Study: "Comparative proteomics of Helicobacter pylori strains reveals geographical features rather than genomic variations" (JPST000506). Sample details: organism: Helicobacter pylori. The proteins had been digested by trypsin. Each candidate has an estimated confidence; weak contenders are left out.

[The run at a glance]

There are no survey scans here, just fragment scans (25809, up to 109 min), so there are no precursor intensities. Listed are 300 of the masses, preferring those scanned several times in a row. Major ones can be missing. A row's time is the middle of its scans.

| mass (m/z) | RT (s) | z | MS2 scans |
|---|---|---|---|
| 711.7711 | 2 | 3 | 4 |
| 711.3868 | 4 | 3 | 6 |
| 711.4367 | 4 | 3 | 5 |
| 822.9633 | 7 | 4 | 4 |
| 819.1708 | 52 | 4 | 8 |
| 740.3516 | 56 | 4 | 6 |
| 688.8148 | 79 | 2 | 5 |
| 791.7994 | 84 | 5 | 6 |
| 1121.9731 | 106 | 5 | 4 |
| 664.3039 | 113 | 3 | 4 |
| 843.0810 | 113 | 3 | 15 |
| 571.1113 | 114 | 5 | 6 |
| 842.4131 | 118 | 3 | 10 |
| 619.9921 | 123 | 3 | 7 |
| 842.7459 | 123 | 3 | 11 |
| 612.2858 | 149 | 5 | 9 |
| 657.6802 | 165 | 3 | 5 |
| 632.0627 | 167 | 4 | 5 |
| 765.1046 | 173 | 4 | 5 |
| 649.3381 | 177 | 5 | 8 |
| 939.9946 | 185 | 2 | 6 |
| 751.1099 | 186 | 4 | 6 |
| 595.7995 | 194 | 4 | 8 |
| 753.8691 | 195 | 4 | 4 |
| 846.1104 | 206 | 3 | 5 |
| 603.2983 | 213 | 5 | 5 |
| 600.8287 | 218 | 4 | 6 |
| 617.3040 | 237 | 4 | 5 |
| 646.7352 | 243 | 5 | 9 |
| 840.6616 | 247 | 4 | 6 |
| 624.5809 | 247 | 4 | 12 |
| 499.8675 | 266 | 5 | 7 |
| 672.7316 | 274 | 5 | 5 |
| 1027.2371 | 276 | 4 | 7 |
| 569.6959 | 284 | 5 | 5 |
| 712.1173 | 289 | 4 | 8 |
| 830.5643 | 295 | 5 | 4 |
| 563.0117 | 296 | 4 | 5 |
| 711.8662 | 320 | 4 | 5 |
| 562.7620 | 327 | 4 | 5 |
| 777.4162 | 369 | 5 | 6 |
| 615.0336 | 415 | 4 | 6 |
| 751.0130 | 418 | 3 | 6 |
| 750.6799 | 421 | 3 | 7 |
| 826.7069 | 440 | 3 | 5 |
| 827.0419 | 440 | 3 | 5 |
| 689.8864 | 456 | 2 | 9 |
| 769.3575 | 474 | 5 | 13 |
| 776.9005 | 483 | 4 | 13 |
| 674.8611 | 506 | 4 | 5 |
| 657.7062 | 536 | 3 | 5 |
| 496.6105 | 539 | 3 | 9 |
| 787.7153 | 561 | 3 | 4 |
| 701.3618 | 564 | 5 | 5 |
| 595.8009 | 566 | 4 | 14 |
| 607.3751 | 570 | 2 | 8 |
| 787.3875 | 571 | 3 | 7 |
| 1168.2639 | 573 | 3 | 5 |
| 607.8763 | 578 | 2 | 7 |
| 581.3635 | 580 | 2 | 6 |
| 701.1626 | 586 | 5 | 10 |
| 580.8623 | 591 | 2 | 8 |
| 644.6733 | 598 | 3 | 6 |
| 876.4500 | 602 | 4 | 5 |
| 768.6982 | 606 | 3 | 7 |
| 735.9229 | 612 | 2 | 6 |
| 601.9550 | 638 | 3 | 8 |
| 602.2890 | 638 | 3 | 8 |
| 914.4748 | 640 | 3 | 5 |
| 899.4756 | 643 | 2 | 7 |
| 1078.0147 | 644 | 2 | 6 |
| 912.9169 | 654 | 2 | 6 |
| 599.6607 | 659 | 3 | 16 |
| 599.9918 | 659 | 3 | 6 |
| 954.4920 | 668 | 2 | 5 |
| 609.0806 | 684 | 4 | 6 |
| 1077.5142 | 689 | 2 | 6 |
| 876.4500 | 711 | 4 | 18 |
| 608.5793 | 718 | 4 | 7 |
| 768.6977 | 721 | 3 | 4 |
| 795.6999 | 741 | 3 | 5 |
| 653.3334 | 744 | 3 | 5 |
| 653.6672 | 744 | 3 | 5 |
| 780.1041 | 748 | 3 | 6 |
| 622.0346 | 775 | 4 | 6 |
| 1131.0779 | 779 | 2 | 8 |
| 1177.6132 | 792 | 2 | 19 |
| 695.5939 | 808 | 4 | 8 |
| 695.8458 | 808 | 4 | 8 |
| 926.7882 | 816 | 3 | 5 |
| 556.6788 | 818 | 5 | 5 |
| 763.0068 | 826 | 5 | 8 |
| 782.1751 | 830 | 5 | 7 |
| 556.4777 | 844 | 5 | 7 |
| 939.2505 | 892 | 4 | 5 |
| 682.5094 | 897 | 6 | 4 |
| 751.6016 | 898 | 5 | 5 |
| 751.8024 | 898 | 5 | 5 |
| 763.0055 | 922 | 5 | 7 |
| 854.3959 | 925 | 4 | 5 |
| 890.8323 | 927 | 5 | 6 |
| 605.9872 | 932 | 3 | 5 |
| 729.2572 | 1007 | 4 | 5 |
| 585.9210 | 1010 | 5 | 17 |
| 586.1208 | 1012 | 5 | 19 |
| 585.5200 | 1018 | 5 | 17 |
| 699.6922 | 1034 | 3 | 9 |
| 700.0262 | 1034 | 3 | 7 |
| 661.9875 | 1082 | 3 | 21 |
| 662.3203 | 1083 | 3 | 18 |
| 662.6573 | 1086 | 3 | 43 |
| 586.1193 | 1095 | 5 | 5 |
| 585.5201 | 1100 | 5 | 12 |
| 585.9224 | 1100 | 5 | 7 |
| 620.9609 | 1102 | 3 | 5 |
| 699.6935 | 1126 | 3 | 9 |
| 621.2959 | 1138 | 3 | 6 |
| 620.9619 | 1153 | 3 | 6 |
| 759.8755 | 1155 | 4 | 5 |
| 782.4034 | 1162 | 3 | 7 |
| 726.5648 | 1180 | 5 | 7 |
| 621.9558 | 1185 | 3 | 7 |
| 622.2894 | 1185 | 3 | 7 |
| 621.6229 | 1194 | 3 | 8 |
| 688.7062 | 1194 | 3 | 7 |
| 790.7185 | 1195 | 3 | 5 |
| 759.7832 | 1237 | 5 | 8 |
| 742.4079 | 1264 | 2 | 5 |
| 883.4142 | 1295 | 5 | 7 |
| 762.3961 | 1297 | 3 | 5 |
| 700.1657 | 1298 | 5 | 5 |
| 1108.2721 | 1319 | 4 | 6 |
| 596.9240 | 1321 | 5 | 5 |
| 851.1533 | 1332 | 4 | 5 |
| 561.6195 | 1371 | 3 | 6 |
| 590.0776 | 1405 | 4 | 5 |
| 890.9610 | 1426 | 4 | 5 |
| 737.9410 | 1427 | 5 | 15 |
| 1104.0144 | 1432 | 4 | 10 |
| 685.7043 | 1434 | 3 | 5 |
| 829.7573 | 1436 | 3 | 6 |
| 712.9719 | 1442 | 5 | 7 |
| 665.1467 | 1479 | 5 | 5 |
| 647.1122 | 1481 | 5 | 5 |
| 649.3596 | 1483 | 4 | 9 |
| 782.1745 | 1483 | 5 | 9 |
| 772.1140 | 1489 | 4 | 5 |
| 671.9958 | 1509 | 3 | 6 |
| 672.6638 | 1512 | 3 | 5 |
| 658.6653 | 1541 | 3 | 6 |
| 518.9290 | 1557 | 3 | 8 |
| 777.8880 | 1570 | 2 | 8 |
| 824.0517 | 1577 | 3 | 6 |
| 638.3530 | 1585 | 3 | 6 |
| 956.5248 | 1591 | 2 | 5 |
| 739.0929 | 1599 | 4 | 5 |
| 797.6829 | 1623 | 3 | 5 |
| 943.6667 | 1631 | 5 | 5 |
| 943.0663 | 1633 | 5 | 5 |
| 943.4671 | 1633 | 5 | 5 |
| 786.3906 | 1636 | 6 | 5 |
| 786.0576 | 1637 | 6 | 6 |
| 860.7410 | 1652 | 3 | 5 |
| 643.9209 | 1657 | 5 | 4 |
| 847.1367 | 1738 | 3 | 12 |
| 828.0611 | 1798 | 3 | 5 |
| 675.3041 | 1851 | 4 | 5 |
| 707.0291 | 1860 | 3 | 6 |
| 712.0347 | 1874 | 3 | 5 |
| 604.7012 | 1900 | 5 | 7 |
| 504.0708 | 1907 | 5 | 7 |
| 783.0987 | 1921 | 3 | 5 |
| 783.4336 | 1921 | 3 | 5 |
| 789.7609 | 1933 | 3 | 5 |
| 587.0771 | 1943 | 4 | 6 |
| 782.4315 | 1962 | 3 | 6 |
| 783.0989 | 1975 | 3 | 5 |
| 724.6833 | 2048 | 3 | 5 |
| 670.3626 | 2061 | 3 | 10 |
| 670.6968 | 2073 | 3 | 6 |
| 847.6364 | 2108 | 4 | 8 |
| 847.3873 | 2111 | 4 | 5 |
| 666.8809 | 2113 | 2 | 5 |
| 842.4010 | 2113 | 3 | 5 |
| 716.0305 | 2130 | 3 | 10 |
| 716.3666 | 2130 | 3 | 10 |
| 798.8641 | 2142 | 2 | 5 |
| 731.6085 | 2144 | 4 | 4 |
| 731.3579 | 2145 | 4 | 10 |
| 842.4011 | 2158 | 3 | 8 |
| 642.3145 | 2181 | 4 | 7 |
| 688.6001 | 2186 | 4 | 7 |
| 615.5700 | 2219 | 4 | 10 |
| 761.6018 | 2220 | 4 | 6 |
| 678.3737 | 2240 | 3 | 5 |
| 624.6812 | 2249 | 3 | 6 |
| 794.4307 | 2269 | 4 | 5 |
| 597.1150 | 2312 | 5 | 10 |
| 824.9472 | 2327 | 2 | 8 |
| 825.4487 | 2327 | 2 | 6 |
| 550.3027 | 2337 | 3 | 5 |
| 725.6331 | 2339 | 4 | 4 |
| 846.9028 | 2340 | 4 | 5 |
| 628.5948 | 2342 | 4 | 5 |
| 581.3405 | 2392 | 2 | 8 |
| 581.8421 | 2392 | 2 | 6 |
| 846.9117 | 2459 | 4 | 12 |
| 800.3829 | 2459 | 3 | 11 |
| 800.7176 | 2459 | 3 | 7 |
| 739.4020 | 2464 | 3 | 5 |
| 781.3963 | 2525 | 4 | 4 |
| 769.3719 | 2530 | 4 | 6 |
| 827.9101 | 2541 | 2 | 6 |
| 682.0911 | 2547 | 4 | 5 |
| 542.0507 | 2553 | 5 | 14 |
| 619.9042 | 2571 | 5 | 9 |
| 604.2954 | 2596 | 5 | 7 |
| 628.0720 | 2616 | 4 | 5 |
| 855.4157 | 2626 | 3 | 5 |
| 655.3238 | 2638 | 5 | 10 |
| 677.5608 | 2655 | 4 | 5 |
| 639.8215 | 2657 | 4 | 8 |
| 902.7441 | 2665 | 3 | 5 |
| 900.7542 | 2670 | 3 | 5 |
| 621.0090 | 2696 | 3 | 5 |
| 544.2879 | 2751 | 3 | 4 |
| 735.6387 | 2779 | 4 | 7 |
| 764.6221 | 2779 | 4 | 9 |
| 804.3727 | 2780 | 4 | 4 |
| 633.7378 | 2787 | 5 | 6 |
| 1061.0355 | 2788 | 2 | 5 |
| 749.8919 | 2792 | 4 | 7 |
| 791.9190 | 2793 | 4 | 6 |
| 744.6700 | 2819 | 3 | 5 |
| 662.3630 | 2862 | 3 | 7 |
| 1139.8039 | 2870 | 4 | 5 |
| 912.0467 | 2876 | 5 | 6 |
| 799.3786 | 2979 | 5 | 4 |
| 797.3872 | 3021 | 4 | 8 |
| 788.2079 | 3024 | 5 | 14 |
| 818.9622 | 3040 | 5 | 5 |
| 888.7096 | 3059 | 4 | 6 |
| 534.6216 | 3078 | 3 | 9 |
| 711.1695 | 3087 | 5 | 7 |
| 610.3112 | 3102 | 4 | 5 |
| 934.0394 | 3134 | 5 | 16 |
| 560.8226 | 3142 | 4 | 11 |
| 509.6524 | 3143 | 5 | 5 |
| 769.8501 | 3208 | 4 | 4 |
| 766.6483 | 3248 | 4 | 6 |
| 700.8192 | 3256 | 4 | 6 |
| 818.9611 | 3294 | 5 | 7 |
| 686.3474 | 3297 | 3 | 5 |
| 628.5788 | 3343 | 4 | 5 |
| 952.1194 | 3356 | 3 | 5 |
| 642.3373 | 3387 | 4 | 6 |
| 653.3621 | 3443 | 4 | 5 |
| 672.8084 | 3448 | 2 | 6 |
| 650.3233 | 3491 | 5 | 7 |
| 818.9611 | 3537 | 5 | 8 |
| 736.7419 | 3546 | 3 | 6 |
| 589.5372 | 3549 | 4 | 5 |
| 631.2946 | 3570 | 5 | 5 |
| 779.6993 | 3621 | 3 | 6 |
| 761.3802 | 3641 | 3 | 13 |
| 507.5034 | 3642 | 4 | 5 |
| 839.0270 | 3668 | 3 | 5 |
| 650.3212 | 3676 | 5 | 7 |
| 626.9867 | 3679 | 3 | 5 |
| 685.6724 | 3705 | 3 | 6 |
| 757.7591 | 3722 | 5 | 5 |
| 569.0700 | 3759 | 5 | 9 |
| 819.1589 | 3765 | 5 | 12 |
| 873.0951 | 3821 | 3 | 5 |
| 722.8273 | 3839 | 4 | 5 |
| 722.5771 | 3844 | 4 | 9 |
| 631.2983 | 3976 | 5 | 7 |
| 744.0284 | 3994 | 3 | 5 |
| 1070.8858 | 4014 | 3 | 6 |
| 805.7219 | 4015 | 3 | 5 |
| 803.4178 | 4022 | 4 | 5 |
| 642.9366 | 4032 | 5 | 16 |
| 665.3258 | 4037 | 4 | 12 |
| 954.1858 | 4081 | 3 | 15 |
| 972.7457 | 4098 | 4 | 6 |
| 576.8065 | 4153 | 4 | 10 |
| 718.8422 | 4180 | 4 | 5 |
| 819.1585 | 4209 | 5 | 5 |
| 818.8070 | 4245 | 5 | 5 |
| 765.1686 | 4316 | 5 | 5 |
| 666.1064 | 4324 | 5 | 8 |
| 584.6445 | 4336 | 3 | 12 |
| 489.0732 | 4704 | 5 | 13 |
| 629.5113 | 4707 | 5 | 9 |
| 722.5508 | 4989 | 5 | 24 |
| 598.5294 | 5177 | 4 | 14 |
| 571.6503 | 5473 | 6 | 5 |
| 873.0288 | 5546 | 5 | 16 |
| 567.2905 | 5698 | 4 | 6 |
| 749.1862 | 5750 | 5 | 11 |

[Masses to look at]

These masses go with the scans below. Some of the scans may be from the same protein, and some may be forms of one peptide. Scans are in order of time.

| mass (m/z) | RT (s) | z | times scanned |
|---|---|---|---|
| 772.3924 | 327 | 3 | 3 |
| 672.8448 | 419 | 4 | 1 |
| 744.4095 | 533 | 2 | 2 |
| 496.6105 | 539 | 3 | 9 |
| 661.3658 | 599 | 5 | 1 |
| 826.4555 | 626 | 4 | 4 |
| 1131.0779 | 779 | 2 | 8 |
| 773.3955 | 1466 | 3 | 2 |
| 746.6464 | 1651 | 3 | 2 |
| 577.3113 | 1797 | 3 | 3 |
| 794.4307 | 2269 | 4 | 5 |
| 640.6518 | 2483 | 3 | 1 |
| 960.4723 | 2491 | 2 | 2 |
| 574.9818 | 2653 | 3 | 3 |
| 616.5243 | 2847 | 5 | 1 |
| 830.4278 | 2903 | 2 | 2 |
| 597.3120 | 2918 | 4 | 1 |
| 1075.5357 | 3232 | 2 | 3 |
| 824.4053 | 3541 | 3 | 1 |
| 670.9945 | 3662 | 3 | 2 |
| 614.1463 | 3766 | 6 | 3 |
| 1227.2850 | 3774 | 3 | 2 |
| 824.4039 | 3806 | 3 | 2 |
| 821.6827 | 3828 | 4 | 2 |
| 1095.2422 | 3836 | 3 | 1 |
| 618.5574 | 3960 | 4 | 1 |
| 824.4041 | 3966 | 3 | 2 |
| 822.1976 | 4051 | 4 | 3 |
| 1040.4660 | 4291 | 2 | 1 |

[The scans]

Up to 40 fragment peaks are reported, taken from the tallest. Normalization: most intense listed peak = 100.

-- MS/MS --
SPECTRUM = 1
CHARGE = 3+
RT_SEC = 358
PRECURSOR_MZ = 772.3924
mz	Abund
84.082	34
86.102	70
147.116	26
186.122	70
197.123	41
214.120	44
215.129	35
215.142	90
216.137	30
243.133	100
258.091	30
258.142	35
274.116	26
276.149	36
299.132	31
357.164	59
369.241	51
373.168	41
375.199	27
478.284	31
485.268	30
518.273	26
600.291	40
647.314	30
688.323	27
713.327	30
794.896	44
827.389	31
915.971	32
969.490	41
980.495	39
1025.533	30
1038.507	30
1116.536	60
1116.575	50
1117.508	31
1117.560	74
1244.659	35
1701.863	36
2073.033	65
Top hit: EILEELC[Carbamidomethyl]ALKPC[Carbamidomethyl]VLEEIEK
Probability correct: 0.50
Other candidates: EILEELC[Carbamidomethyl]ALKPC[Carbamidomethyl]VLEELEK [0.50]
I/L variants: identical fragment masses.
Source protein: 3-deoxy-manno-octulosonate cytidylyltransferase (kdsB, O25016)
Identified fragments (best match):
* 243.133 = b2
* 215.142 = a2
* 186.122 = y3-H2O++
* 2073.033 = y17
* 1116.575 = y9
* 794.896 = y13++
* 980.495 = y16++
* 276.149 = y2
* 1701.863 = y14
* 258.142 = y2-H2O
* 1244.659 = y10
* 915.971 = y15++
* 258.091 = int PC[Carbamidomethyl]
* 485.268 = b4
* 647.314 = y5
* 518.273 = y4

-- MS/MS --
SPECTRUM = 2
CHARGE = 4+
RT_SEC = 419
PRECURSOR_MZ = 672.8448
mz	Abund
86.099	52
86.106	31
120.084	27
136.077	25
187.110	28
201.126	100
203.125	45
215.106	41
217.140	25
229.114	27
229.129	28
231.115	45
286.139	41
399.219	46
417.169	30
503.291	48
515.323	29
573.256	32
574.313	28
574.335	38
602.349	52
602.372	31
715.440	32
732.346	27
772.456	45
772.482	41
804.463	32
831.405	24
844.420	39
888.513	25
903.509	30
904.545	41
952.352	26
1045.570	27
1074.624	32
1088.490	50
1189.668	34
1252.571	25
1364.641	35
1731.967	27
Top hit: MVVSVPATSANLGPGFDC[Carbamidomethyl]LGLSLNLR
Probability correct: 0.60
Other candidates: other [0.40]
Source protein: Homoserine kinase (thrB, O25690), if the peptide is right
Identified fragments:
* 602.349 = y5
* 231.115 = b2
* 772.456 = y7
* 715.440 = y6
* 515.323 = y4
* 1045.570 = y9

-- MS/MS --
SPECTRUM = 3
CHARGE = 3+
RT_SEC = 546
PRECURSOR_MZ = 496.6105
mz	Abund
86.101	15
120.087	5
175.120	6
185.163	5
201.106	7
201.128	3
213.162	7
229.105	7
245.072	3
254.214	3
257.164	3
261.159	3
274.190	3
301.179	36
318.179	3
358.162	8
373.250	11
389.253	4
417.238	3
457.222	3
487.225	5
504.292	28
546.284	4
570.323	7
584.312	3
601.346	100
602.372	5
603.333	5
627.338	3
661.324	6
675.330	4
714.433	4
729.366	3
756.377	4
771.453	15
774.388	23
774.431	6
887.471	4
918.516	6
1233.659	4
Top hit: VLEDIFGLPMVVR
Probability correct: 0.99
Other candidates: none
Source protein: 3-deoxy-manno-octulosonate cytidylyltransferase (kdsB, O25016)
Identified fragments:
* 601.346 = y5
* 301.179 = y5++
* 504.292 = y4
* 774.388 = b7
* 771.453 = y7
* 373.250 = y3
* 358.162 = int LED
* 570.323 = b5
* 213.162 = b2
* 175.120 = y1
* 918.516 = y8
* 185.163 = a2
* 887.471 = b8
* 714.433 = y6
* 584.312 = y5-NH3
* 261.159 = int IF
* 457.222 = b4
* 318.179 = int IFG
* 257.164 = y2-NH3
* 274.190 = y2

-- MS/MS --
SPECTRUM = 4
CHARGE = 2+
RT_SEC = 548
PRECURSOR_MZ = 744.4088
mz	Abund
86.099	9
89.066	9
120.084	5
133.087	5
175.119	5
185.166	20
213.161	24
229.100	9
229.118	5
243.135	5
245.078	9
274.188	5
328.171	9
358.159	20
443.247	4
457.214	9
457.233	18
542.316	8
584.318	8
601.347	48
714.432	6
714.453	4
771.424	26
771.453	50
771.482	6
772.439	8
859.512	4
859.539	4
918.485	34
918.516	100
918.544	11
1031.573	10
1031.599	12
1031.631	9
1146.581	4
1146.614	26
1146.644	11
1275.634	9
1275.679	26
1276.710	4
Same neutral mass as scan 3, in a different charge state and at about the same time. Recurring here: that scan's b2, b4, y1, y2, y5, y6, y7 and y8.
Top hit: VLEDIFGLPMVVR
Probability correct: 0.99
Other candidates: none
Source protein: 3-deoxy-manno-octulosonate cytidylyltransferase (kdsB, O25016)
Identified fragments:
* 918.516 = y8
* 771.453 = y7
* 601.347 = y5
* 1275.679 = y11
* 213.161 = b2
* 358.159 = int LED
* 185.166 = a2
* 457.233 = b4
* 1031.599 = y9
* 1146.644 = y10
* 86.099 = immonium L/I
* 245.078 = int ED
* 229.100 = int PM
* 328.171 = int PMV
* 584.318 = y5-NH3
* 714.432 = y6
* 175.119 = y1
* 229.118 = int DI
* 120.084 = immonium F
* 243.135 = int LE
* 274.188 = y2

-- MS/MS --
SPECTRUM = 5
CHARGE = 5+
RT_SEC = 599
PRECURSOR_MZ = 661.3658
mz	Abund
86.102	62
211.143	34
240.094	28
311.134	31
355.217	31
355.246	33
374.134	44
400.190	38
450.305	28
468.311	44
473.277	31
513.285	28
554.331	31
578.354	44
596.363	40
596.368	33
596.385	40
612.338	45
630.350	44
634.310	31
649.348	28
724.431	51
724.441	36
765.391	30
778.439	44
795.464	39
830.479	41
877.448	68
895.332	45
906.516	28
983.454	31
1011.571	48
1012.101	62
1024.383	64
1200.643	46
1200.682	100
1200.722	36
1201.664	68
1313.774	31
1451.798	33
Top hit: QILIQQALGSNDPIVYVHLPIILDETSGKK
Probability correct: 0.90
Other candidates: none
Source protein: a variant or close relative of GlutamylGlutaminyl-tRNA synthetase (gltX2, O25360)
Identified fragments:
* 1200.682 = y11
* 877.448 = y8
* 724.431 = b6
* 1011.571 = y18++
* 778.439 = b7-NH3
* 578.354 = b5-H2O
* 468.311 = b4
* 596.385 = b5
* 795.464 = b7
* 1313.774 = y12
* 649.348 = y6
* 450.305 = b4-H2O
* 906.516 = y16++

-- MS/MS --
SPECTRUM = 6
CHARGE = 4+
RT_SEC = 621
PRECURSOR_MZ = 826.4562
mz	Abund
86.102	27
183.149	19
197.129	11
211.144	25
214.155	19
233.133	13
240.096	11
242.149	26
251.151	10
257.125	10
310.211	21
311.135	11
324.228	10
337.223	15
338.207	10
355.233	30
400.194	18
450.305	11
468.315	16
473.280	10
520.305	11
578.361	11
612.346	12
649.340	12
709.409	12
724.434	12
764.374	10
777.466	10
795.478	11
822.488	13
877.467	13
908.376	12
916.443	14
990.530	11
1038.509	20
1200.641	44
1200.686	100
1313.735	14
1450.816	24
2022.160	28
Same neutral mass as scan 5, at another charge and at about the same time. The peaks in common include scan 5's b4, b6, b7, y6, y8 and y11.
Top hit: QILIQQALGSNDPIVYVHLPIILDETSGKK
Probability correct: 0.90
Other candidates: none
Source protein: a variant or close relative of GlutamylGlutaminyl-tRNA synthetase (gltX2, O25360)
Identified fragments:
* 1200.686 = y11
* 355.233 = b3
* 2022.160 = y18
* 242.149 = b2
* 211.144 = int PI
* 1450.816 = y13
* 310.211 = int PIV
* 214.155 = a2
* 183.149 = int PI-CO
* 400.194 = int YVH
* 468.315 = b4
* 337.223 = b3-H2O
* 877.467 = y8
* 649.340 = y6
* 724.434 = b6
* 795.478 = b7
* 990.530 = y9
* 578.361 = b5-H2O
* 520.305 = y5
* 450.305 = b4-H2O
* 324.228 = int LPI
* 764.374 = y7
* 251.151 = int HL
* 338.207 = b3-NH3
* 777.466 = b7-H2O
* 257.125 = int QQ

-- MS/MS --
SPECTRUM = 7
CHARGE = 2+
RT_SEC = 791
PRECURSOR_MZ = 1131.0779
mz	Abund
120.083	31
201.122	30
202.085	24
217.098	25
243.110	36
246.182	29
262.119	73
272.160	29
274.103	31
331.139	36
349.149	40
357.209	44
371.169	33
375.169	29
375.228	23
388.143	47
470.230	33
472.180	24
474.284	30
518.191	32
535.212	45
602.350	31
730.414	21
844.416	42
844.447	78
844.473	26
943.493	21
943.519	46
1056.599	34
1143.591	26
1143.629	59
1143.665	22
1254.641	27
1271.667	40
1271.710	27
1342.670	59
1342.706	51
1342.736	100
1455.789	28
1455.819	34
Top hit: FNSADISALAQSLVNQQVEVK
Probability correct: 0.99
Other candidates: none
Source protein: DUF1523 domain-containing protein (C2R72_00290, A0A2T6VYL2)
Identified fragments:
* 1342.736 = y12
* 844.447 = y7
* 262.119 = b2
* 1143.629 = y10
* 388.143 = int NSAD
* 943.519 = y8
* 535.212 = b5
* 357.209 = y3-H2O
* 349.149 = b3
* 331.139 = b3-H2O
* 243.110 = int NQ
* 1056.599 = y9
* 1455.819 = y13
* 371.169 = int NQQ
* 518.191 = b5-NH3
* 274.103 = int SAD
* 602.350 = y5
* 120.083 = immonium F
* 201.122 = int IS
* 474.284 = y4
* 246.182 = y2
* 272.160 = int ISA
* 1271.710 = y11
* 375.228 = y3
* 730.414 = y6

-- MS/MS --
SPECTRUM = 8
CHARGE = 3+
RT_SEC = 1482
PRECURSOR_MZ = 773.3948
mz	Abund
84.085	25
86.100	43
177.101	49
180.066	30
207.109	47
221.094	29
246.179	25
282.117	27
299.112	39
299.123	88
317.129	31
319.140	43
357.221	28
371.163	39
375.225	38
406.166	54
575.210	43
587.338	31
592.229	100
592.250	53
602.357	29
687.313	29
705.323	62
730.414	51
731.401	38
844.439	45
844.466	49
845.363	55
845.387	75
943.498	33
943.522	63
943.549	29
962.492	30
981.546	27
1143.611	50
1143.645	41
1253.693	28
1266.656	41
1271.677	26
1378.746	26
Relative to scan 7, this peptide measures about 57.02 Da heavier. Shared peaks include that scan's y2, y3, y5, y6, y7, y8 and y10. Moved by the same mass: that scan's b2 to 319.140, b3 to 406.166, b5 to 592.229.
Top hit: [Carbamidomethyl]-FNSADISALAQSLVNQQVEVK
Probability correct: 0.75
Other candidates: other [0.25]
Source protein: DUF1523 domain-containing protein (C2R72_00290, A0A2T6VYL2), if the peptide is right
Identified fragments:
* 592.229 = b5
* 845.387 = b8-H2O
* 943.522 = y8
* 705.323 = b6
* 406.166 = b3
* 730.414 = y6
* 177.101 = a1
* 844.439 = y7
* 319.140 = b2
* 575.210 = b5-NH3
* 1143.645 = y10
* 375.225 = y3
* 602.357 = y5
* 687.313 = b6-H2O
* 1253.693 = y11-H2O
* 1271.677 = y11
* 246.179 = y2

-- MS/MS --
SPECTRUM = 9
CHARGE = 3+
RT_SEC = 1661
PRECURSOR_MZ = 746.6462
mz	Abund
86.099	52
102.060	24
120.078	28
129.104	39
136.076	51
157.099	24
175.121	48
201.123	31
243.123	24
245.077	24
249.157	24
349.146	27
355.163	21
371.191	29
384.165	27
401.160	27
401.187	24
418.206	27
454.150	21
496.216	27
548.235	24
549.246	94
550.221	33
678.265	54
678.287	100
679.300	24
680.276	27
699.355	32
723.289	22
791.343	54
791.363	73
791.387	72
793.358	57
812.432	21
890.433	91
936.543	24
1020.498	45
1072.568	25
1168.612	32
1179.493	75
Top hit: GVEDFYNAYC[Carbamidomethyl]EVLEMQDR
Probability correct: 0.99
Other candidates: none
Source protein: DUF262 domain-containing protein (HK440_00600, A0AAE7APQ2)
Identified fragments:
* 678.287 = y5
* 549.246 = y4
* 890.433 = y7
* 1179.493 = y9
* 791.363 = y6
* 86.099 = immonium L/I
* 136.076 = immonium Y
* 175.121 = y1
* 129.104 = a2
* 120.078 = immonium F
* 496.216 = int FYNA
* 401.160 = b4
* 418.206 = y3
* 157.099 = b2
* 245.077 = int ED
* 548.235 = b5

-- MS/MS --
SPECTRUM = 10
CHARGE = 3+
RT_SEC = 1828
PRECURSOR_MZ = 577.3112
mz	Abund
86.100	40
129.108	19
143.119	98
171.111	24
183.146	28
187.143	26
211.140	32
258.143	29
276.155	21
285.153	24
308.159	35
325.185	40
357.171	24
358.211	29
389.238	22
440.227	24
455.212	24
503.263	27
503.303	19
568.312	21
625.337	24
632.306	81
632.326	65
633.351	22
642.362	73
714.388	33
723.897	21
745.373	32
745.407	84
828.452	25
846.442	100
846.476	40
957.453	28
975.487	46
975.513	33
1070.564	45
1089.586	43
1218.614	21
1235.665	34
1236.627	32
Top hit: GINPLFLETLENLEK
Probability correct: 0.99
Other candidates: none
Source protein: Phosphogluconate dehydratase (edd, P56111)
Identified fragments:
* 846.442 = y7
* 143.119 = a2
* 745.407 = y6
* 642.362 = b6
* 632.326 = y5
* 975.487 = y8
* 1070.564 = y9-H2O
* 325.185 = int INP
* 1235.665 = y10
* 714.388 = y12-H2O++
* 358.211 = int PLF
* 258.143 = y2-H2O
* 828.452 = y7-H2O
* 171.111 = b2
* 285.153 = b3
* 625.337 = b6-NH3
* 389.238 = y3
* 276.155 = y2
* 1218.614 = y10-NH3

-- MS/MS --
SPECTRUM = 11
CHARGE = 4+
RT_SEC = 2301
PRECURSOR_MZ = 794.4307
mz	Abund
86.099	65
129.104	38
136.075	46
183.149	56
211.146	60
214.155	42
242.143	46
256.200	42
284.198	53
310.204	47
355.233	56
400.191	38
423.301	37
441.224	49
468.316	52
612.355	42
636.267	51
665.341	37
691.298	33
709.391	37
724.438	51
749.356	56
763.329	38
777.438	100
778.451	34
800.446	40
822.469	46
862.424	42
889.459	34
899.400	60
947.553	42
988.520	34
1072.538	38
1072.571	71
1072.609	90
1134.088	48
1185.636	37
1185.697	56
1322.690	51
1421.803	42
Against scan 5, the neutral mass is about 128.10 Da lighter. The peaks in common include scan 5's b4 and b6. Shifted by that mass: scan 5's y8 to 749.356 (y7 here), y11 to 1072.571 (y10 here).
Top hit: QILIQQALGSNDPIVYVHLPIILDETSGK
Probability correct: 0.90
Other candidates: none
Source protein: a variant or close relative of GlutamylGlutaminyl-tRNA synthetase (gltX2, O25360)
Identified fragments:
* 1072.571 = y10
* 86.099 = immonium L/I
* 749.356 = y7
* 355.233 = b3
* 468.316 = b4
* 724.438 = b6
* 1134.088 = y21++
* 136.075 = immonium Y
* 947.553 = y17++
* 214.155 = a2
* 1421.803 = y13
* 778.451 = b7-NH3

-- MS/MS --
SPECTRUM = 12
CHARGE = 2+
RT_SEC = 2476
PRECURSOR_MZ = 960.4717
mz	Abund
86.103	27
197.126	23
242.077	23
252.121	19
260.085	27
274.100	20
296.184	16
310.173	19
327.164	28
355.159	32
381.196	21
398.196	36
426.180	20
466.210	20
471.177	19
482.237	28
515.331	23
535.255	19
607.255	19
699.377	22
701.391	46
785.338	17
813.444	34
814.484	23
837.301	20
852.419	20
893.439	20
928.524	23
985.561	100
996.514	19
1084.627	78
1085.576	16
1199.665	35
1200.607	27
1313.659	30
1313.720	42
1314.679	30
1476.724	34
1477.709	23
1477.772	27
Top hit: N[Deamidated]GSIAYNDVGNLWNIIR
Probability correct: 0.98
Other candidates: none
Source protein: a variant or close relative of Toxin (F7218_05675, A0A7K1P1H8)
Identified fragments:
* 985.561 = y8
* 1084.627 = y9
* 1313.720 = y11
* 1199.665 = y10
* 355.159 = b4-H2O
* 260.085 = b3
* 814.484 = y6
* 242.077 = b3-H2O
* 515.331 = y4
* 928.524 = y7

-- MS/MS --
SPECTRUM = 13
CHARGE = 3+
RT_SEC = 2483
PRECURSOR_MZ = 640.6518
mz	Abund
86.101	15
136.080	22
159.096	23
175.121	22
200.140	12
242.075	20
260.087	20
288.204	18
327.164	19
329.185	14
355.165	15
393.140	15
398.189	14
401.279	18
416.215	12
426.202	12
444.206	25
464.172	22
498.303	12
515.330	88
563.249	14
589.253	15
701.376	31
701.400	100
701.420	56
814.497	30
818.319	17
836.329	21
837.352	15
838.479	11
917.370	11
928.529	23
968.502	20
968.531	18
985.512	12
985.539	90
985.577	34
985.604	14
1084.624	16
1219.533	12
Same neutral mass as scan 12, at another charge and at about the same time. Recurring here: that scan's b3, y4, y6, y7, y8 and y9.
Top hit: N[Deamidated]GSIAYNDVGNLWNIIR
Probability correct: 0.98
Other candidates: none
Source protein: a variant or close relative of Toxin (F7218_05675, A0A7K1P1H8)
Identified fragments:
* 701.400 = y5
* 985.539 = y8
* 515.330 = y4
* 814.497 = y6
* 444.206 = b5
* 928.529 = y7
* 175.121 = y1
* 464.172 = int AYND
* 836.329 = b8
* 242.075 = b3-H2O
* 260.087 = b3
* 401.279 = y3
* 968.531 = y8-NH3
* 288.204 = y2
* 818.319 = b8-H2O
* 1084.624 = y9
* 355.165 = b4-H2O
* 589.253 = b6-H2O
* 393.140 = int YND
* 416.215 = a5
* 426.202 = b5-H2O
* 498.303 = y4-NH3

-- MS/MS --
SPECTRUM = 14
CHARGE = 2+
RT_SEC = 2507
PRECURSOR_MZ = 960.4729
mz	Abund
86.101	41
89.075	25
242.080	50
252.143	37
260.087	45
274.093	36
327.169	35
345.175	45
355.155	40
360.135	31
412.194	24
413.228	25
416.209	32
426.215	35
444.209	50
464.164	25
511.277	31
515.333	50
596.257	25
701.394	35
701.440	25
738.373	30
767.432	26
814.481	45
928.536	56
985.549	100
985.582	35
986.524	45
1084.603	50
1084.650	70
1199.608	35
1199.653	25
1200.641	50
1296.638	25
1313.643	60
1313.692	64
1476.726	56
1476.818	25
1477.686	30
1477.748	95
Same neutral mass as scan 13, in a different charge state and at about the same time. Recurring here: scan 13's b3, b5, y4, y6, y7 and y8.
Top hit: N[Deamidated]GSIAYNDVGNLWNIIR
Probability correct: 0.98
Other candidates: none
Source protein: a variant or close relative of Toxin (F7218_05675, A0A7K1P1H8)
Identified fragments:
* 985.549 = y8
* 1313.692 = y11
* 928.536 = y7
* 242.080 = b3-H2O
* 515.333 = y4
* 444.209 = b5
* 260.087 = b3
* 814.481 = y6
* 355.155 = b4-H2O
* 1199.653 = y10

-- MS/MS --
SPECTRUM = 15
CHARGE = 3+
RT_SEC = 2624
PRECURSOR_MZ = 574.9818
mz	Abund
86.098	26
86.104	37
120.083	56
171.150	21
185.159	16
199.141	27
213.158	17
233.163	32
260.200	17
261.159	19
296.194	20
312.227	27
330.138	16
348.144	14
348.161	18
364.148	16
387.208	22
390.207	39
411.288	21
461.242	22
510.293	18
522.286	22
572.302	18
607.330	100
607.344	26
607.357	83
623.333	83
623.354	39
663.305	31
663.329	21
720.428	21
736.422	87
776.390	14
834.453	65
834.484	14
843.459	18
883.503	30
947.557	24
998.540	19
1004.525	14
Top hit: LFEIC[Carbamidomethyl]LLNLPSYIK
Probability correct: 0.99
Other candidates: none
Source protein: 3'-5' exonuclease (HG562_07685, A0AAE7P998)
Identified fragments:
* 120.083 = immonium F
* 390.207 = b3
* 233.163 = a2
* 663.305 = b5
* 86.098 = immonium L/I
* 607.344 = y5
* 947.557 = y8
* 461.242 = int LPSY
* 387.208 = int IC[Carbamidomethyl]L
* 720.428 = y6
* 261.159 = b2
* 510.293 = y4
* 260.200 = y2
* 776.390 = b6
* 834.484 = y7

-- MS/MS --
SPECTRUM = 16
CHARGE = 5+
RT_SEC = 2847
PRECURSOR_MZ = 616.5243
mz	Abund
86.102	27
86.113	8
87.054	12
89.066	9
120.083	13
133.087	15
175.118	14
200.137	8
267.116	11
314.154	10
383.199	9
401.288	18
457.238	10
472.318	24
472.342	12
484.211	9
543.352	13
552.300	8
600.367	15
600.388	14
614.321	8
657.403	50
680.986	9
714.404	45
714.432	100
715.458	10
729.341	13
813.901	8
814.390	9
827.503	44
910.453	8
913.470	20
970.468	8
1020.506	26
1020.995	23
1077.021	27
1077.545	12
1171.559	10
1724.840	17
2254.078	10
Top hit: ELTEDQ[Ammonia-loss]IKAM[Oxidation]HLEKSALDSLINQALLR
Probability correct: 0.30
Other candidates: other [0.70]
Source protein: Peptidylprolyl isomerase (F7218_04270, A0A7K1P075), if the peptide is right
Identified fragments:
* 714.432 = y6
* 827.503 = y7
* 472.318 = y4
* 401.288 = y3
* 600.388 = y5
* 175.118 = y1
* 87.054 = immonium N

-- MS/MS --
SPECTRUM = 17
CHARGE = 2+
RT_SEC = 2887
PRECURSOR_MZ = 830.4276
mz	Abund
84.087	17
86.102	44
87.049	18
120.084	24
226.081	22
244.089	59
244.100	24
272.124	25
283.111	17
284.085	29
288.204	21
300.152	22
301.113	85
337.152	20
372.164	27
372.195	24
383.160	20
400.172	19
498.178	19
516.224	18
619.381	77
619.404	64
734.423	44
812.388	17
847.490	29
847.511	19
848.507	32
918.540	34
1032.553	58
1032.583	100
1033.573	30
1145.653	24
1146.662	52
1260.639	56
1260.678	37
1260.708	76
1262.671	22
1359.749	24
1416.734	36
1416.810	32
Top hit: DQGVDINALDALFLR
Probability correct: 0.99
Other candidates: none
Source protein: Endolytic murein transglycosylase (mltG, A0AAW8XDM1)
Identified fragments:
* 1032.583 = y9
* 301.113 = b3
* 619.381 = y5
* 1260.708 = y11
* 244.089 = b2
* 734.423 = y6
* 918.540 = y8
* 1416.810 = y13
* 284.085 = b3-NH3
* 272.124 = int GVD
* 1145.653 = y10
* 1359.749 = y12
* 226.081 = b2-H2O
* 288.204 = y2
* 383.160 = b4-NH3
* 498.178 = b5-NH3
* 847.511 = y7

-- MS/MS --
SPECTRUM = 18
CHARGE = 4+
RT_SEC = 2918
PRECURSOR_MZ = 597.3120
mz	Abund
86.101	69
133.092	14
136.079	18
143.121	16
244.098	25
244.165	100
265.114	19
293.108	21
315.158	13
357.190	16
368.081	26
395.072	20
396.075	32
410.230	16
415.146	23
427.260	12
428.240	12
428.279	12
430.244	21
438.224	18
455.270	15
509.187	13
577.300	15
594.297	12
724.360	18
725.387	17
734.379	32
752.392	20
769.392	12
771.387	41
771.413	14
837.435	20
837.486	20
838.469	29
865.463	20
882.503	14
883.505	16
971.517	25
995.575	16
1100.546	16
Top hit: GLGNILSNIIYEESLNNNAIPK
Probability correct: 0.90
Other candidates: none
Source protein: Toxin (F7218_05675, A0A7K1P1H8)
Identified fragments:
* 244.165 = y2
* 752.392 = b8-NH3
* 865.463 = b9-NH3
* 883.505 = y8
* 995.575 = b10
* 455.270 = b5
* 882.503 = b9
* 509.187 = int YEES
* 428.279 = y4

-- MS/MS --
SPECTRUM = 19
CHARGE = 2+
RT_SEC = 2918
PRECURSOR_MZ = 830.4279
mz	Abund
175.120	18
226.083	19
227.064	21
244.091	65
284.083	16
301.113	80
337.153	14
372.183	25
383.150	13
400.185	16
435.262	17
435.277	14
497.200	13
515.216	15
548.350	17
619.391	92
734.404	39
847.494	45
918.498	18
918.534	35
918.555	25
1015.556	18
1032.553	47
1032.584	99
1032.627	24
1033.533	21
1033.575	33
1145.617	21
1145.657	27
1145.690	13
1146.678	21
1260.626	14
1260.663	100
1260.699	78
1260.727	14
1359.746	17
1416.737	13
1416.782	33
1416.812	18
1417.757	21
The same precursor as scan 17. Shared peaks include that scan's y5, y7, y8, y9, y10, y11, y12 and y13.
Top hit: DQGVDINALDALFLR
Probability correct: 0.99
Other candidates: none
Source protein: Endolytic murein transglycosylase (mltG, A0AAW8XDM1)
Identified fragments:
* 1032.584 = y9
* 619.391 = y5
* 301.113 = b3
* 1260.699 = y11
* 244.091 = b2
* 847.494 = y7
* 918.534 = y8
* 1416.782 = y13
* 1145.657 = y10
* 227.064 = b2-NH3
* 226.083 = b2-H2O
* 175.120 = y1
* 1015.556 = y9-NH3
* 548.350 = y4
* 1359.746 = y12
* 400.185 = b4
* 284.083 = b3-NH3
* 515.216 = b5
* 435.277 = y3
* 383.150 = b4-NH3
* 497.200 = b5-H2O

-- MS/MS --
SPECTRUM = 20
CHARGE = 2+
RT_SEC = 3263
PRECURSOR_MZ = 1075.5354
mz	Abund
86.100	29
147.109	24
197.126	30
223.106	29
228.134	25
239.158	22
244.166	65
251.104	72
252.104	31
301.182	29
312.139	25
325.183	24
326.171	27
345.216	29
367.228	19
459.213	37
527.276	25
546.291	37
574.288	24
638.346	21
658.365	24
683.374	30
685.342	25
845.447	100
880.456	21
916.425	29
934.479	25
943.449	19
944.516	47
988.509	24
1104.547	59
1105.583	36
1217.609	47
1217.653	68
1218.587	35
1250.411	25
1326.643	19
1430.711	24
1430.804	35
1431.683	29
Top hit: SYLNLENVLC[Carbamidomethyl]VGGSWLTPK
Probability correct: 0.90
Other candidates: none
Source protein: 2-dehydro-3-deoxy-phosphogluconate aldolase (B0X64_02050, A0A2A6YNB6)
Identified fragments:
* 845.447 = y8
* 251.104 = b2
* 1217.653 = y11
* 244.166 = y2
* 1104.547 = y10
* 944.516 = y9
* 223.106 = a2
* 345.216 = y3
* 916.425 = b8-NH3
* 574.288 = b5-NH3

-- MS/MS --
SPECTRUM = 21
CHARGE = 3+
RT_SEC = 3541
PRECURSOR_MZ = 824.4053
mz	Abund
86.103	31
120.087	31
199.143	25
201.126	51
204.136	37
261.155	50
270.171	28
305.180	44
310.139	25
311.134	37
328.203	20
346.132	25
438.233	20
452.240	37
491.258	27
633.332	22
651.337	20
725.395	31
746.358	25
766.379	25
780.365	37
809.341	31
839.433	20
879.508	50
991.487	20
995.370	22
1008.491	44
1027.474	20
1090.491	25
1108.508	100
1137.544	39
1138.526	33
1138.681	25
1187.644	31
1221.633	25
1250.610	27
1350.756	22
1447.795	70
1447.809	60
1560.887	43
Top hit: unidentified

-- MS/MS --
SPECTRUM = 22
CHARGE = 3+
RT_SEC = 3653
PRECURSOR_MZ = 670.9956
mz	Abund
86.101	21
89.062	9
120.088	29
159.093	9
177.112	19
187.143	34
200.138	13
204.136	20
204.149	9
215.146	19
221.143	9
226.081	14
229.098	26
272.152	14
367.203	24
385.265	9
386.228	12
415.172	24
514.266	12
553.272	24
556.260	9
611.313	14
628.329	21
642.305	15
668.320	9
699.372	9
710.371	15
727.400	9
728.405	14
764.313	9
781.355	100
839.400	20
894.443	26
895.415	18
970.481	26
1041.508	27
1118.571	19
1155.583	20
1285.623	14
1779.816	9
Top hit: TLGIENVENFINNWYGK
Probability correct: 0.99
Other candidates: none
Source protein: Toxin (F7218_05675, A0A7K1P1H8)
Identified fragments:
* 781.355 = y6
* 187.143 = a2
* 1041.508 = y8
* 894.443 = y7
* 970.481 = b9
* 367.203 = y3
* 553.272 = y4
* 415.172 = int NNW
* 628.329 = b6
* 204.136 = y2
* 839.400 = b8-NH3
* 710.371 = b7-NH3
* 611.313 = b6-NH3
* 1779.816 = y15-NH3
* 159.093 = immonium W
* 727.400 = b7

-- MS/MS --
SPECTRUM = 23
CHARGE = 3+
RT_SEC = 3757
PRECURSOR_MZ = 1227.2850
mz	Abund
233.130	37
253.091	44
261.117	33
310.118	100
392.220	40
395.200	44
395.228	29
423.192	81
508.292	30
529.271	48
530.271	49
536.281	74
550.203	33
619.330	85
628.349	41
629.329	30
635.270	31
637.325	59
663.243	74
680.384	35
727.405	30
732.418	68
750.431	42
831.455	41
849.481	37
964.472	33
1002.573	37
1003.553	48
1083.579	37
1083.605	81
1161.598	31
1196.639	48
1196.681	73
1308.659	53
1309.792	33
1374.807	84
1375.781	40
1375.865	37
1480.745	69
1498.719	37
Top hit: DHGLLTIVDNTFATPYC[Carbamidomethyl]QNPLLLGADIVVHSGTK
Probability correct: 0.90
Other candidates: none
Source protein: a variant or close relative of Cystathionine gamma-synthase (metB, P56069)
Identified fragments:
* 310.118 = b3
* 619.330 = b6-H2O
* 423.192 = b4
* 536.281 = b5
* 1196.681 = y12
* 1480.745 = b14-H2O
* 732.418 = b7-H2O
* 637.325 = b6
* 1308.659 = b12-H2O
* 529.271 = y5
* 253.091 = b2
* 395.200 = a4
* 628.349 = y6
* 392.220 = y4
* 849.481 = b8
* 1083.579 = y11
* 1161.598 = b11-H2O
* 727.405 = y7

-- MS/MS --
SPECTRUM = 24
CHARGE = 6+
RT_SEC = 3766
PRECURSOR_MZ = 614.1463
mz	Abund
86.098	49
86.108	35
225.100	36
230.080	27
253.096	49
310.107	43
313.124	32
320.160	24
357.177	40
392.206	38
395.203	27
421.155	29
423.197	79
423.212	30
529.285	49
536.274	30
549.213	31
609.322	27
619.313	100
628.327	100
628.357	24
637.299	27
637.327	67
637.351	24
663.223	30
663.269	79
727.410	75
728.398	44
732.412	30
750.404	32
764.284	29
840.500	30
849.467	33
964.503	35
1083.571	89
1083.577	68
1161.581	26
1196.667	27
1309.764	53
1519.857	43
Same neutral mass as scan 23, in a different charge state and at about the same time. Recurring here: scan 23's b2, b4, b5, b6, b8, y7, y11 and y12.
Top hit: DHGLLTIVDNTFATPYC[Carbamidomethyl]QNPLLLGADIVVHSGTK
Probability correct: 0.90
Other candidates: none
Source protein: a variant or close relative of Cystathionine gamma-synthase (metB, P56069)
Identified fragments:
* 619.313 = b6-H2O
* 423.197 = b4
* 727.410 = y7
* 1083.577 = y11
* 637.327 = b6
* 1309.764 = y13
* 86.098 = immonium L/I
* 253.096 = b2
* 1519.857 = y15
* 357.177 = int LGAD
* 392.206 = y4
* 225.100 = a2
* 964.503 = b9
* 849.467 = b8
* 750.404 = b7
* 549.213 = int PYC[Carbamidomethyl]Q
* 536.274 = b5
* 732.412 = b7-H2O
* 840.500 = y8
* 421.155 = int PYC[Carbamidomethyl]
* 395.203 = a4
* 1196.667 = y12
* 1161.581 = b11-H2O
* 320.160 = int TFA

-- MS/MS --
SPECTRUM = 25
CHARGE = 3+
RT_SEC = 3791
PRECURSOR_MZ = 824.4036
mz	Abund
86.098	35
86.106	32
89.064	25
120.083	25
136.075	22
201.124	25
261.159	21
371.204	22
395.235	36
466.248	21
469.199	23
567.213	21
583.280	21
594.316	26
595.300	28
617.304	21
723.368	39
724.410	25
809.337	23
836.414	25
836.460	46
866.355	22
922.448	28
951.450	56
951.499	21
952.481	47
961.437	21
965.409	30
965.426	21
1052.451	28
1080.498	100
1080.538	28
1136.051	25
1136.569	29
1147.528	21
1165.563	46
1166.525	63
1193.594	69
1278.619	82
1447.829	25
Top hit: LSVGIEH[Carbamidomethyl]EQDLLEDLEQAFTK
Probability correct: 0.25
Other candidates: LSVGIEHE[Carbamidomethyl]QDLLEDLEQAFTK [0.05]; LSVGIE[Carbamidomethyl]HEQDLLEDLEQAFTK [0.05]; other [0.65]
These differ only in where the modification sits.
Source protein: a variant or close relative of Cystathionine gamma-synthase (metB, P56069), if the peptide is right
Identified fragments (best match):
* 1278.619 = b11
* 1193.594 = y10
* 836.460 = y7
* 1165.563 = b10
* 723.368 = y6
* 395.235 = y3
* 86.098 = immonium L/I
* 922.448 = b8
* 1080.538 = y9
* 594.316 = y5
* 201.124 = b2
* 120.083 = immonium F
* 1136.051 = y19++
* 583.280 = b10++
* 567.213 = int H[Carbamidomethyl]EQD
* 1147.528 = b10-H2O

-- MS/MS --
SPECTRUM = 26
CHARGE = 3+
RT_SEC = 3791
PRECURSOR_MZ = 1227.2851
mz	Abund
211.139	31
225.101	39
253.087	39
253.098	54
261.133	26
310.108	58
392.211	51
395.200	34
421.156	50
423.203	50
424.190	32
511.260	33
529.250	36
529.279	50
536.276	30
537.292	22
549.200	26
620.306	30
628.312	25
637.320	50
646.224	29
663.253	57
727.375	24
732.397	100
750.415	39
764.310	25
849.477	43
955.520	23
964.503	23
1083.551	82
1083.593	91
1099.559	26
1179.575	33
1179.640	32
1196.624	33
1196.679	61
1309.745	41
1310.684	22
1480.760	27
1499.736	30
The same precursor as scan 23. Shared peaks include that scan's b4, b5, b6, b8, y4, y5, y11 and y12.
Top hit: DHGLLTIVDNTFATPYC[Carbamidomethyl]QNPLLLGADIVVHSGTK
Probability correct: 0.90
Other candidates: none
Source protein: a variant or close relative of Cystathionine gamma-synthase (metB, P56069)
Identified fragments:
* 732.397 = b7-H2O
* 1083.593 = y11
* 1196.679 = y12
* 663.253 = int PYC[Carbamidomethyl]QN
* 253.098 = b2
* 392.211 = y4
* 637.320 = b6
* 421.156 = int PYC[Carbamidomethyl]
* 423.203 = b4
* 529.279 = y5
* 849.477 = b8
* 1309.745 = y13
* 225.101 = a2
* 750.415 = b7
* 511.260 = y5-H2O
* 1179.640 = y12-NH3
* 536.276 = b5
* 1480.760 = b14-H2O
* 964.503 = b9
* 955.520 = y9

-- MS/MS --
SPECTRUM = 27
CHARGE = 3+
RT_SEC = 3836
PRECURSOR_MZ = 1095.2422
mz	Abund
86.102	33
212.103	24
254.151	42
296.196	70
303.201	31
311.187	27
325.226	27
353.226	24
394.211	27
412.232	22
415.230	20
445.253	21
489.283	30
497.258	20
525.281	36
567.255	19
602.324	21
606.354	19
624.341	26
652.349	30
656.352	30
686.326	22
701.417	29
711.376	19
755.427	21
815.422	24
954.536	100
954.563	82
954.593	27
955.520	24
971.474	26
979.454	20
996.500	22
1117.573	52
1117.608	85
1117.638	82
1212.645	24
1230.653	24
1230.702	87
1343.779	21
Top hit: VTIMPNVVIGEGVEIGEN[Deamidated]SLIYPGVVIADGVK at M+1
Probability correct: 0.75
Other candidates: VTIMPNVVIGEGVEIGENSLIYPGVVIADGVK at M+2 [0.10]; other [0.15]
A deamidated peptide is hard to tell from a heavier isotope of the unmodified one.
Source protein: UDP-3-O-acylglucosamine N-acyltransferase (lpxD, O24991)
Identified fragments (best match):
* 1230.702 = y12
* 954.563 = y10
* 1117.638 = y11
* 296.196 = b3-H2O
* 254.151 = int PGV
* 303.201 = y3
* 656.352 = b6
* 701.417 = y7
* 1343.779 = y13
* 445.253 = b4
* 755.427 = b7

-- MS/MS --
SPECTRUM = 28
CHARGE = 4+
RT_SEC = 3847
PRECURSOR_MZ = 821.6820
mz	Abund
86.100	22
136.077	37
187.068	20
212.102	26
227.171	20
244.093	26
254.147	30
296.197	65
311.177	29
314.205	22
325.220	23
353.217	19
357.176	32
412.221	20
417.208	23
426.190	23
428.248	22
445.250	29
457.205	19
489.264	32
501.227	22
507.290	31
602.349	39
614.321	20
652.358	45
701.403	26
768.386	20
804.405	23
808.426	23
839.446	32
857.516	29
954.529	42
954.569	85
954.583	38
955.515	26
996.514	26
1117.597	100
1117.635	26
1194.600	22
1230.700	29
Top hit: VTIMPN[Deamidated]VVIGEGVEIGENSLIYPGVVIADGVK at M+1
Probability correct: 0.50
Other candidates: VTIMPNVVIGEGVEIGEN[Deamidated]SLIYPGVVIADGVK at M+1 [0.30]; VTIMPNVVIGEGVEIGENSLIYPGVVIADGVK at M+2 [0.05]
A deamidated peptide is hard to tell from a heavier isotope of the unmodified one.
Source protein: UDP-3-O-acylglucosamine N-acyltransferase (lpxD, O24991)
Identified fragments (best match):
* 954.569 = y10
* 296.197 = b3-H2O
* 602.349 = y6
* 136.077 = immonium Y
* 489.264 = y5
* 357.176 = int IGEG
* 1230.700 = y12
* 445.250 = b4
* 857.516 = y9
* 1117.635 = y11
* 244.093 = int GEG
* 314.205 = b3
* 428.248 = int NSLI
* 1194.600 = b12-NH3
* 353.217 = int PGVV

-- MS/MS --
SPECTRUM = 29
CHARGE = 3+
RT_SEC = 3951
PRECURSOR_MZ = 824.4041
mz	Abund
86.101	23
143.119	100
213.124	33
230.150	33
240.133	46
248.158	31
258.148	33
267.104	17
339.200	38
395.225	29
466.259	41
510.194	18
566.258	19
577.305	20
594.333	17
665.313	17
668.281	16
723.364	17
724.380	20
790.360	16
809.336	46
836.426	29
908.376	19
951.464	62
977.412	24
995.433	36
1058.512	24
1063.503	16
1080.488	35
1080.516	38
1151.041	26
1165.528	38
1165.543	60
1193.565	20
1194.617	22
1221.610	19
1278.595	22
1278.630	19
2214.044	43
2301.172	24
Top hit: [Carbamidomethyl]-LSVGIEHEQDLLEDLEQAFTK
Probability correct: 0.70
Other candidates: other [0.30]
Source protein: a variant or close relative of Cystathionine gamma-synthase (metB, P56069), if the peptide is right
Identified fragments:
* 143.119 = a1
* 951.464 = y8
* 1165.543 = b10
* 240.133 = b2-H2O
* 466.259 = y4
* 339.200 = b3-H2O
* 1080.516 = y9
* 230.150 = a2
* 258.148 = b2
* 248.158 = y2
* 395.225 = y3
* 577.305 = y5-NH3
* 1278.630 = b11
* 510.194 = int HEQD
* 594.333 = y5
* 723.364 = y6
* 1063.503 = y9-NH3

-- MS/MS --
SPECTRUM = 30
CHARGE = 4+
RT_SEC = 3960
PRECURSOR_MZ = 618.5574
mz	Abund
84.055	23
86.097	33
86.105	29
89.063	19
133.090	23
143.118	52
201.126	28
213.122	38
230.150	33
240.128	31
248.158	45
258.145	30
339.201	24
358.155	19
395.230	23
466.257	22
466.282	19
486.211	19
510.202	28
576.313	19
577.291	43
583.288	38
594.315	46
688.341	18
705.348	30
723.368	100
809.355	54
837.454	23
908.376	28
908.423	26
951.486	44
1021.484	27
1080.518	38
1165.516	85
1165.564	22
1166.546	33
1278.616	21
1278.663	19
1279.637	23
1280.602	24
Top hit: [Carbamidomethyl]-LSVGIEHEQDLLEDLEQAFTK
Probability correct: 0.55
Other candidates: LSVGIEH[Carbamidomethyl]EQDLLEDLEQAFTK [0.05]; other [0.40]
These differ only in where the modification sits.
Source protein: a variant or close relative of Cystathionine gamma-synthase (metB, P56069), if the peptide is right
Identified fragments (best match):
* 723.368 = y6
* 143.118 = a1
* 594.315 = y5
* 248.158 = y2
* 951.486 = y8
* 577.291 = y5-NH3
* 1080.518 = y9
* 583.288 = b10++
* 86.097 = immonium L/I
* 230.150 = a2
* 258.145 = b2
* 705.348 = y6-H2O
* 339.201 = b3-H2O
* 395.230 = y3
* 1165.564 = b10
* 466.257 = y4
* 1278.616 = b11
* 576.313 = y5-H2O

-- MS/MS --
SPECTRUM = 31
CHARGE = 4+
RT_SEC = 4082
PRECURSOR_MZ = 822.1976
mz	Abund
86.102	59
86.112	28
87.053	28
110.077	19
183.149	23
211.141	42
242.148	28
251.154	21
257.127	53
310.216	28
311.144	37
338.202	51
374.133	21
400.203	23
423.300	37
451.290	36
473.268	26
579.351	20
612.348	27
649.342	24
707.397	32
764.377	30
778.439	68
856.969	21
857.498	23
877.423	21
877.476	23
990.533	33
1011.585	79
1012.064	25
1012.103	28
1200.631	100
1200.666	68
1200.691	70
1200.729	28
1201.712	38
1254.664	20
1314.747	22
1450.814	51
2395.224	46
Against scan 5, the neutral mass is about 17.03 Da lighter. The peaks in common include that scan's y6, y11 and y18++. Shifted by that mass: scan 5's b4 to 451.290, b5 to 579.351, b6 to 707.397, b7 to 778.439.
Top hit: [Gln->pyro-Glu]-QILIQQALGSNDPIVYVHLPIILDETSGKK
Probability correct: 0.90
Other candidates: none
Source protein: a variant or close relative of GlutamylGlutaminyl-tRNA synthetase (gltX2, O25360)
Identified fragments:
* 1011.585 = y18++
* 1200.691 = y11
* 778.439 = b7
* 338.202 = b3
* 1450.814 = y13
* 2395.224 = y22
* 451.290 = b4
* 990.533 = y9
* 707.397 = b6
* 764.377 = y7
* 310.216 = a3
* 87.053 = immonium N
* 242.148 = int ALG
* 649.342 = y6
* 877.476 = y8
* 856.969 = y15++
* 579.351 = b5
* 1254.664 = y23++

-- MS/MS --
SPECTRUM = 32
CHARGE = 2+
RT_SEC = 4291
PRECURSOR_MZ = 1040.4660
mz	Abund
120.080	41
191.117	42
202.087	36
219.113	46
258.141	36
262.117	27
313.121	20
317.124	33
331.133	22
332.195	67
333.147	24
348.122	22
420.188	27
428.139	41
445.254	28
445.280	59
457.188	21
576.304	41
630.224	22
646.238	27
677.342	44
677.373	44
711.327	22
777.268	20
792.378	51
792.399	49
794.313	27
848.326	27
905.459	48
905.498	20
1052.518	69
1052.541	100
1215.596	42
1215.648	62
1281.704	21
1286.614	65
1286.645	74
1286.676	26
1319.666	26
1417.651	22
Top hit: AFNSENMAYFIDTMLGQK
Probability correct: 0.99
Other candidates: none
Source protein: SH3 domain-containing protein (HG562_00415, A0AAE7TRY4)
Identified fragments:
* 1052.541 = y9
* 1286.645 = y11
* 332.195 = y3
* 445.280 = y4
* 792.399 = y7
* 905.459 = y8
* 219.113 = b2
* 677.373 = y6
* 191.117 = a2
* 1215.596 = y10
* 120.080 = immonium F
* 258.141 = y2-NH3
* 262.117 = int FN
* 420.188 = b4
* 646.238 = b6-NH3
* 794.313 = b7
* 848.326 = b8-NH3
* 348.122 = int DTM

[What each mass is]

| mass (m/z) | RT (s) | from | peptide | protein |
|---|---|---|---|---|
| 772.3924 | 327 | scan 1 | EILEELC[Carbamidomethyl]ALKPC[Carbamidomethyl]VLEEIEK (I or L uncertain) | kdsB |
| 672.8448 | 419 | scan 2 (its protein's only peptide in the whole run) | MVVSVPATSANLGPGFDC[Carbamidomethyl]LGLSLNLR (uncertain) | thrB, if the peptide is right (rests on one peptide) |
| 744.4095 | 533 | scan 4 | VLEDIFGLPMVVR | kdsB |
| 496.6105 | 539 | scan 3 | VLEDIFGLPMVVR | kdsB |
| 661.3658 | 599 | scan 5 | QILIQQALGSNDPIVYVHLPIILDETSGKK | a variant or close relative of gltX2 |
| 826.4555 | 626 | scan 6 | QILIQQALGSNDPIVYVHLPIILDETSGKK | a variant or close relative of gltX2 |
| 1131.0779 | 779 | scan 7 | FNSADISALAQSLVNQQVEVK | DUF1523 domain-containing protein (A0A2T6VYL2) |
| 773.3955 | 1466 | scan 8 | [Carbamidomethyl]-FNSADISALAQSLVNQQVEVK (uncertain) | DUF1523 domain-containing protein (A0A2T6VYL2), if the peptide is right |
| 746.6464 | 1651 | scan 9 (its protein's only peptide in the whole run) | GVEDFYNAYC[Carbamidomethyl]EVLEMQDR | DUF262 domain-containing protein (A0AAE7APQ2) (rests on one peptide) |
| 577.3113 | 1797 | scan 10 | GINPLFLETLENLEK | edd |
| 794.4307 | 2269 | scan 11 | QILIQQALGSNDPIVYVHLPIILDETSGK | a variant or close relative of gltX2 |
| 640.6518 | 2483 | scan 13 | N[Deamidated]GSIAYNDVGNLWNIIR | a variant or close relative of Toxin (A0A7K1P1H8) |
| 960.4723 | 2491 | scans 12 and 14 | N[Deamidated]GSIAYNDVGNLWNIIR | a variant or close relative of Toxin (A0A7K1P1H8) |
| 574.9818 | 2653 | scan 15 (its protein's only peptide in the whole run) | LFEIC[Carbamidomethyl]LLNLPSYIK | 3'-5' exonuclease (A0AAE7P998) (rests on one peptide) |
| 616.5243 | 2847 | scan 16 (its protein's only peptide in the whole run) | ELTEDQ[Ammonia-loss]IKAM[Oxidation]HLEKSALDSLINQALLR (only a guess) | Peptidylprolyl isomerase (A0A7K1P075), if the peptide is right (rests on one peptide) |
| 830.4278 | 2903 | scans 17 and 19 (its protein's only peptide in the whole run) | DQGVDINALDALFLR | mltG (rests on one peptide) |
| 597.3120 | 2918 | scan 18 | GLGNILSNIIYEESLNNNAIPK | Toxin (A0A7K1P1H8) |
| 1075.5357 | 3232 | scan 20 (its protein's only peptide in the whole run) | SYLNLENVLC[Carbamidomethyl]VGGSWLTPK | 2-dehydro-3-deoxy-phosphogluconate aldolase (A0A2A6YNB6) (rests on one peptide) |
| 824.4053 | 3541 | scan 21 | unknown | - |
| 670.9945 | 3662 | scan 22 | TLGIENVENFINNWYGK | Toxin (A0A7K1P1H8) |
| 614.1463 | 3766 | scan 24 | DHGLLTIVDNTFATPYC[Carbamidomethyl]QNPLLLGADIVVHSGTK | a variant or close relative of metB |
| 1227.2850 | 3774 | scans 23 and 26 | DHGLLTIVDNTFATPYC[Carbamidomethyl]QNPLLLGADIVVHSGTK | a variant or close relative of metB |
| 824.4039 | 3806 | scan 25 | LSVGIEH[Carbamidomethyl]EQDLLEDLEQAFTK (only a guess) | a variant or close relative of metB, if the peptide is right |
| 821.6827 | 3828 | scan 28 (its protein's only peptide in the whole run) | VTIMPN[Deamidated]VVIGEGVEIGENSLIYPGVVIADGVK at M+1 (uncertain) | lpxD (rests on one peptide) |
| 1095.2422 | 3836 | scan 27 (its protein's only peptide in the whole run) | VTIMPNVVIGEGVEIGEN[Deamidated]SLIYPGVVIADGVK at M+1 (uncertain) | lpxD (rests on one peptide) |
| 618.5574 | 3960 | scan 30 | [Carbamidomethyl]-LSVGIEHEQDLLEDLEQAFTK (uncertain) | a variant or close relative of metB, if the peptide is right |
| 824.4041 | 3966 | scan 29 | [Carbamidomethyl]-LSVGIEHEQDLLEDLEQAFTK (uncertain) | a variant or close relative of metB, if the peptide is right |
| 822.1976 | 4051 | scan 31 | [Gln->pyro-Glu]-QILIQQALGSNDPIVYVHLPIILDETSGKK | a variant or close relative of gltX2 |
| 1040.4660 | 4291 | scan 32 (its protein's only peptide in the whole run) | AFNSENMAYFIDTMLGQK | SH3 domain-containing protein (A0AAE7TRY4) (rests on one peptide) |

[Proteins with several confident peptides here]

- Scans 1, 3 and 4: 2 peptides of 3-deoxy-manno-octulosonate cytidylyltransferase (kdsB, O25016). These scans cover residues 17-29 and 180-198 of its 243 residues.
- Scans 5, 6, 11 and 31: 2 peptides of GlutamylGlutaminyl-tRNA synthetase (gltX2, O25360) or of its close relatives.
- Scans 12, 13, 14, 18 and 22: 3 peptides of Toxin (F7218_05675, A0A7K1P1H8) or of its close relatives.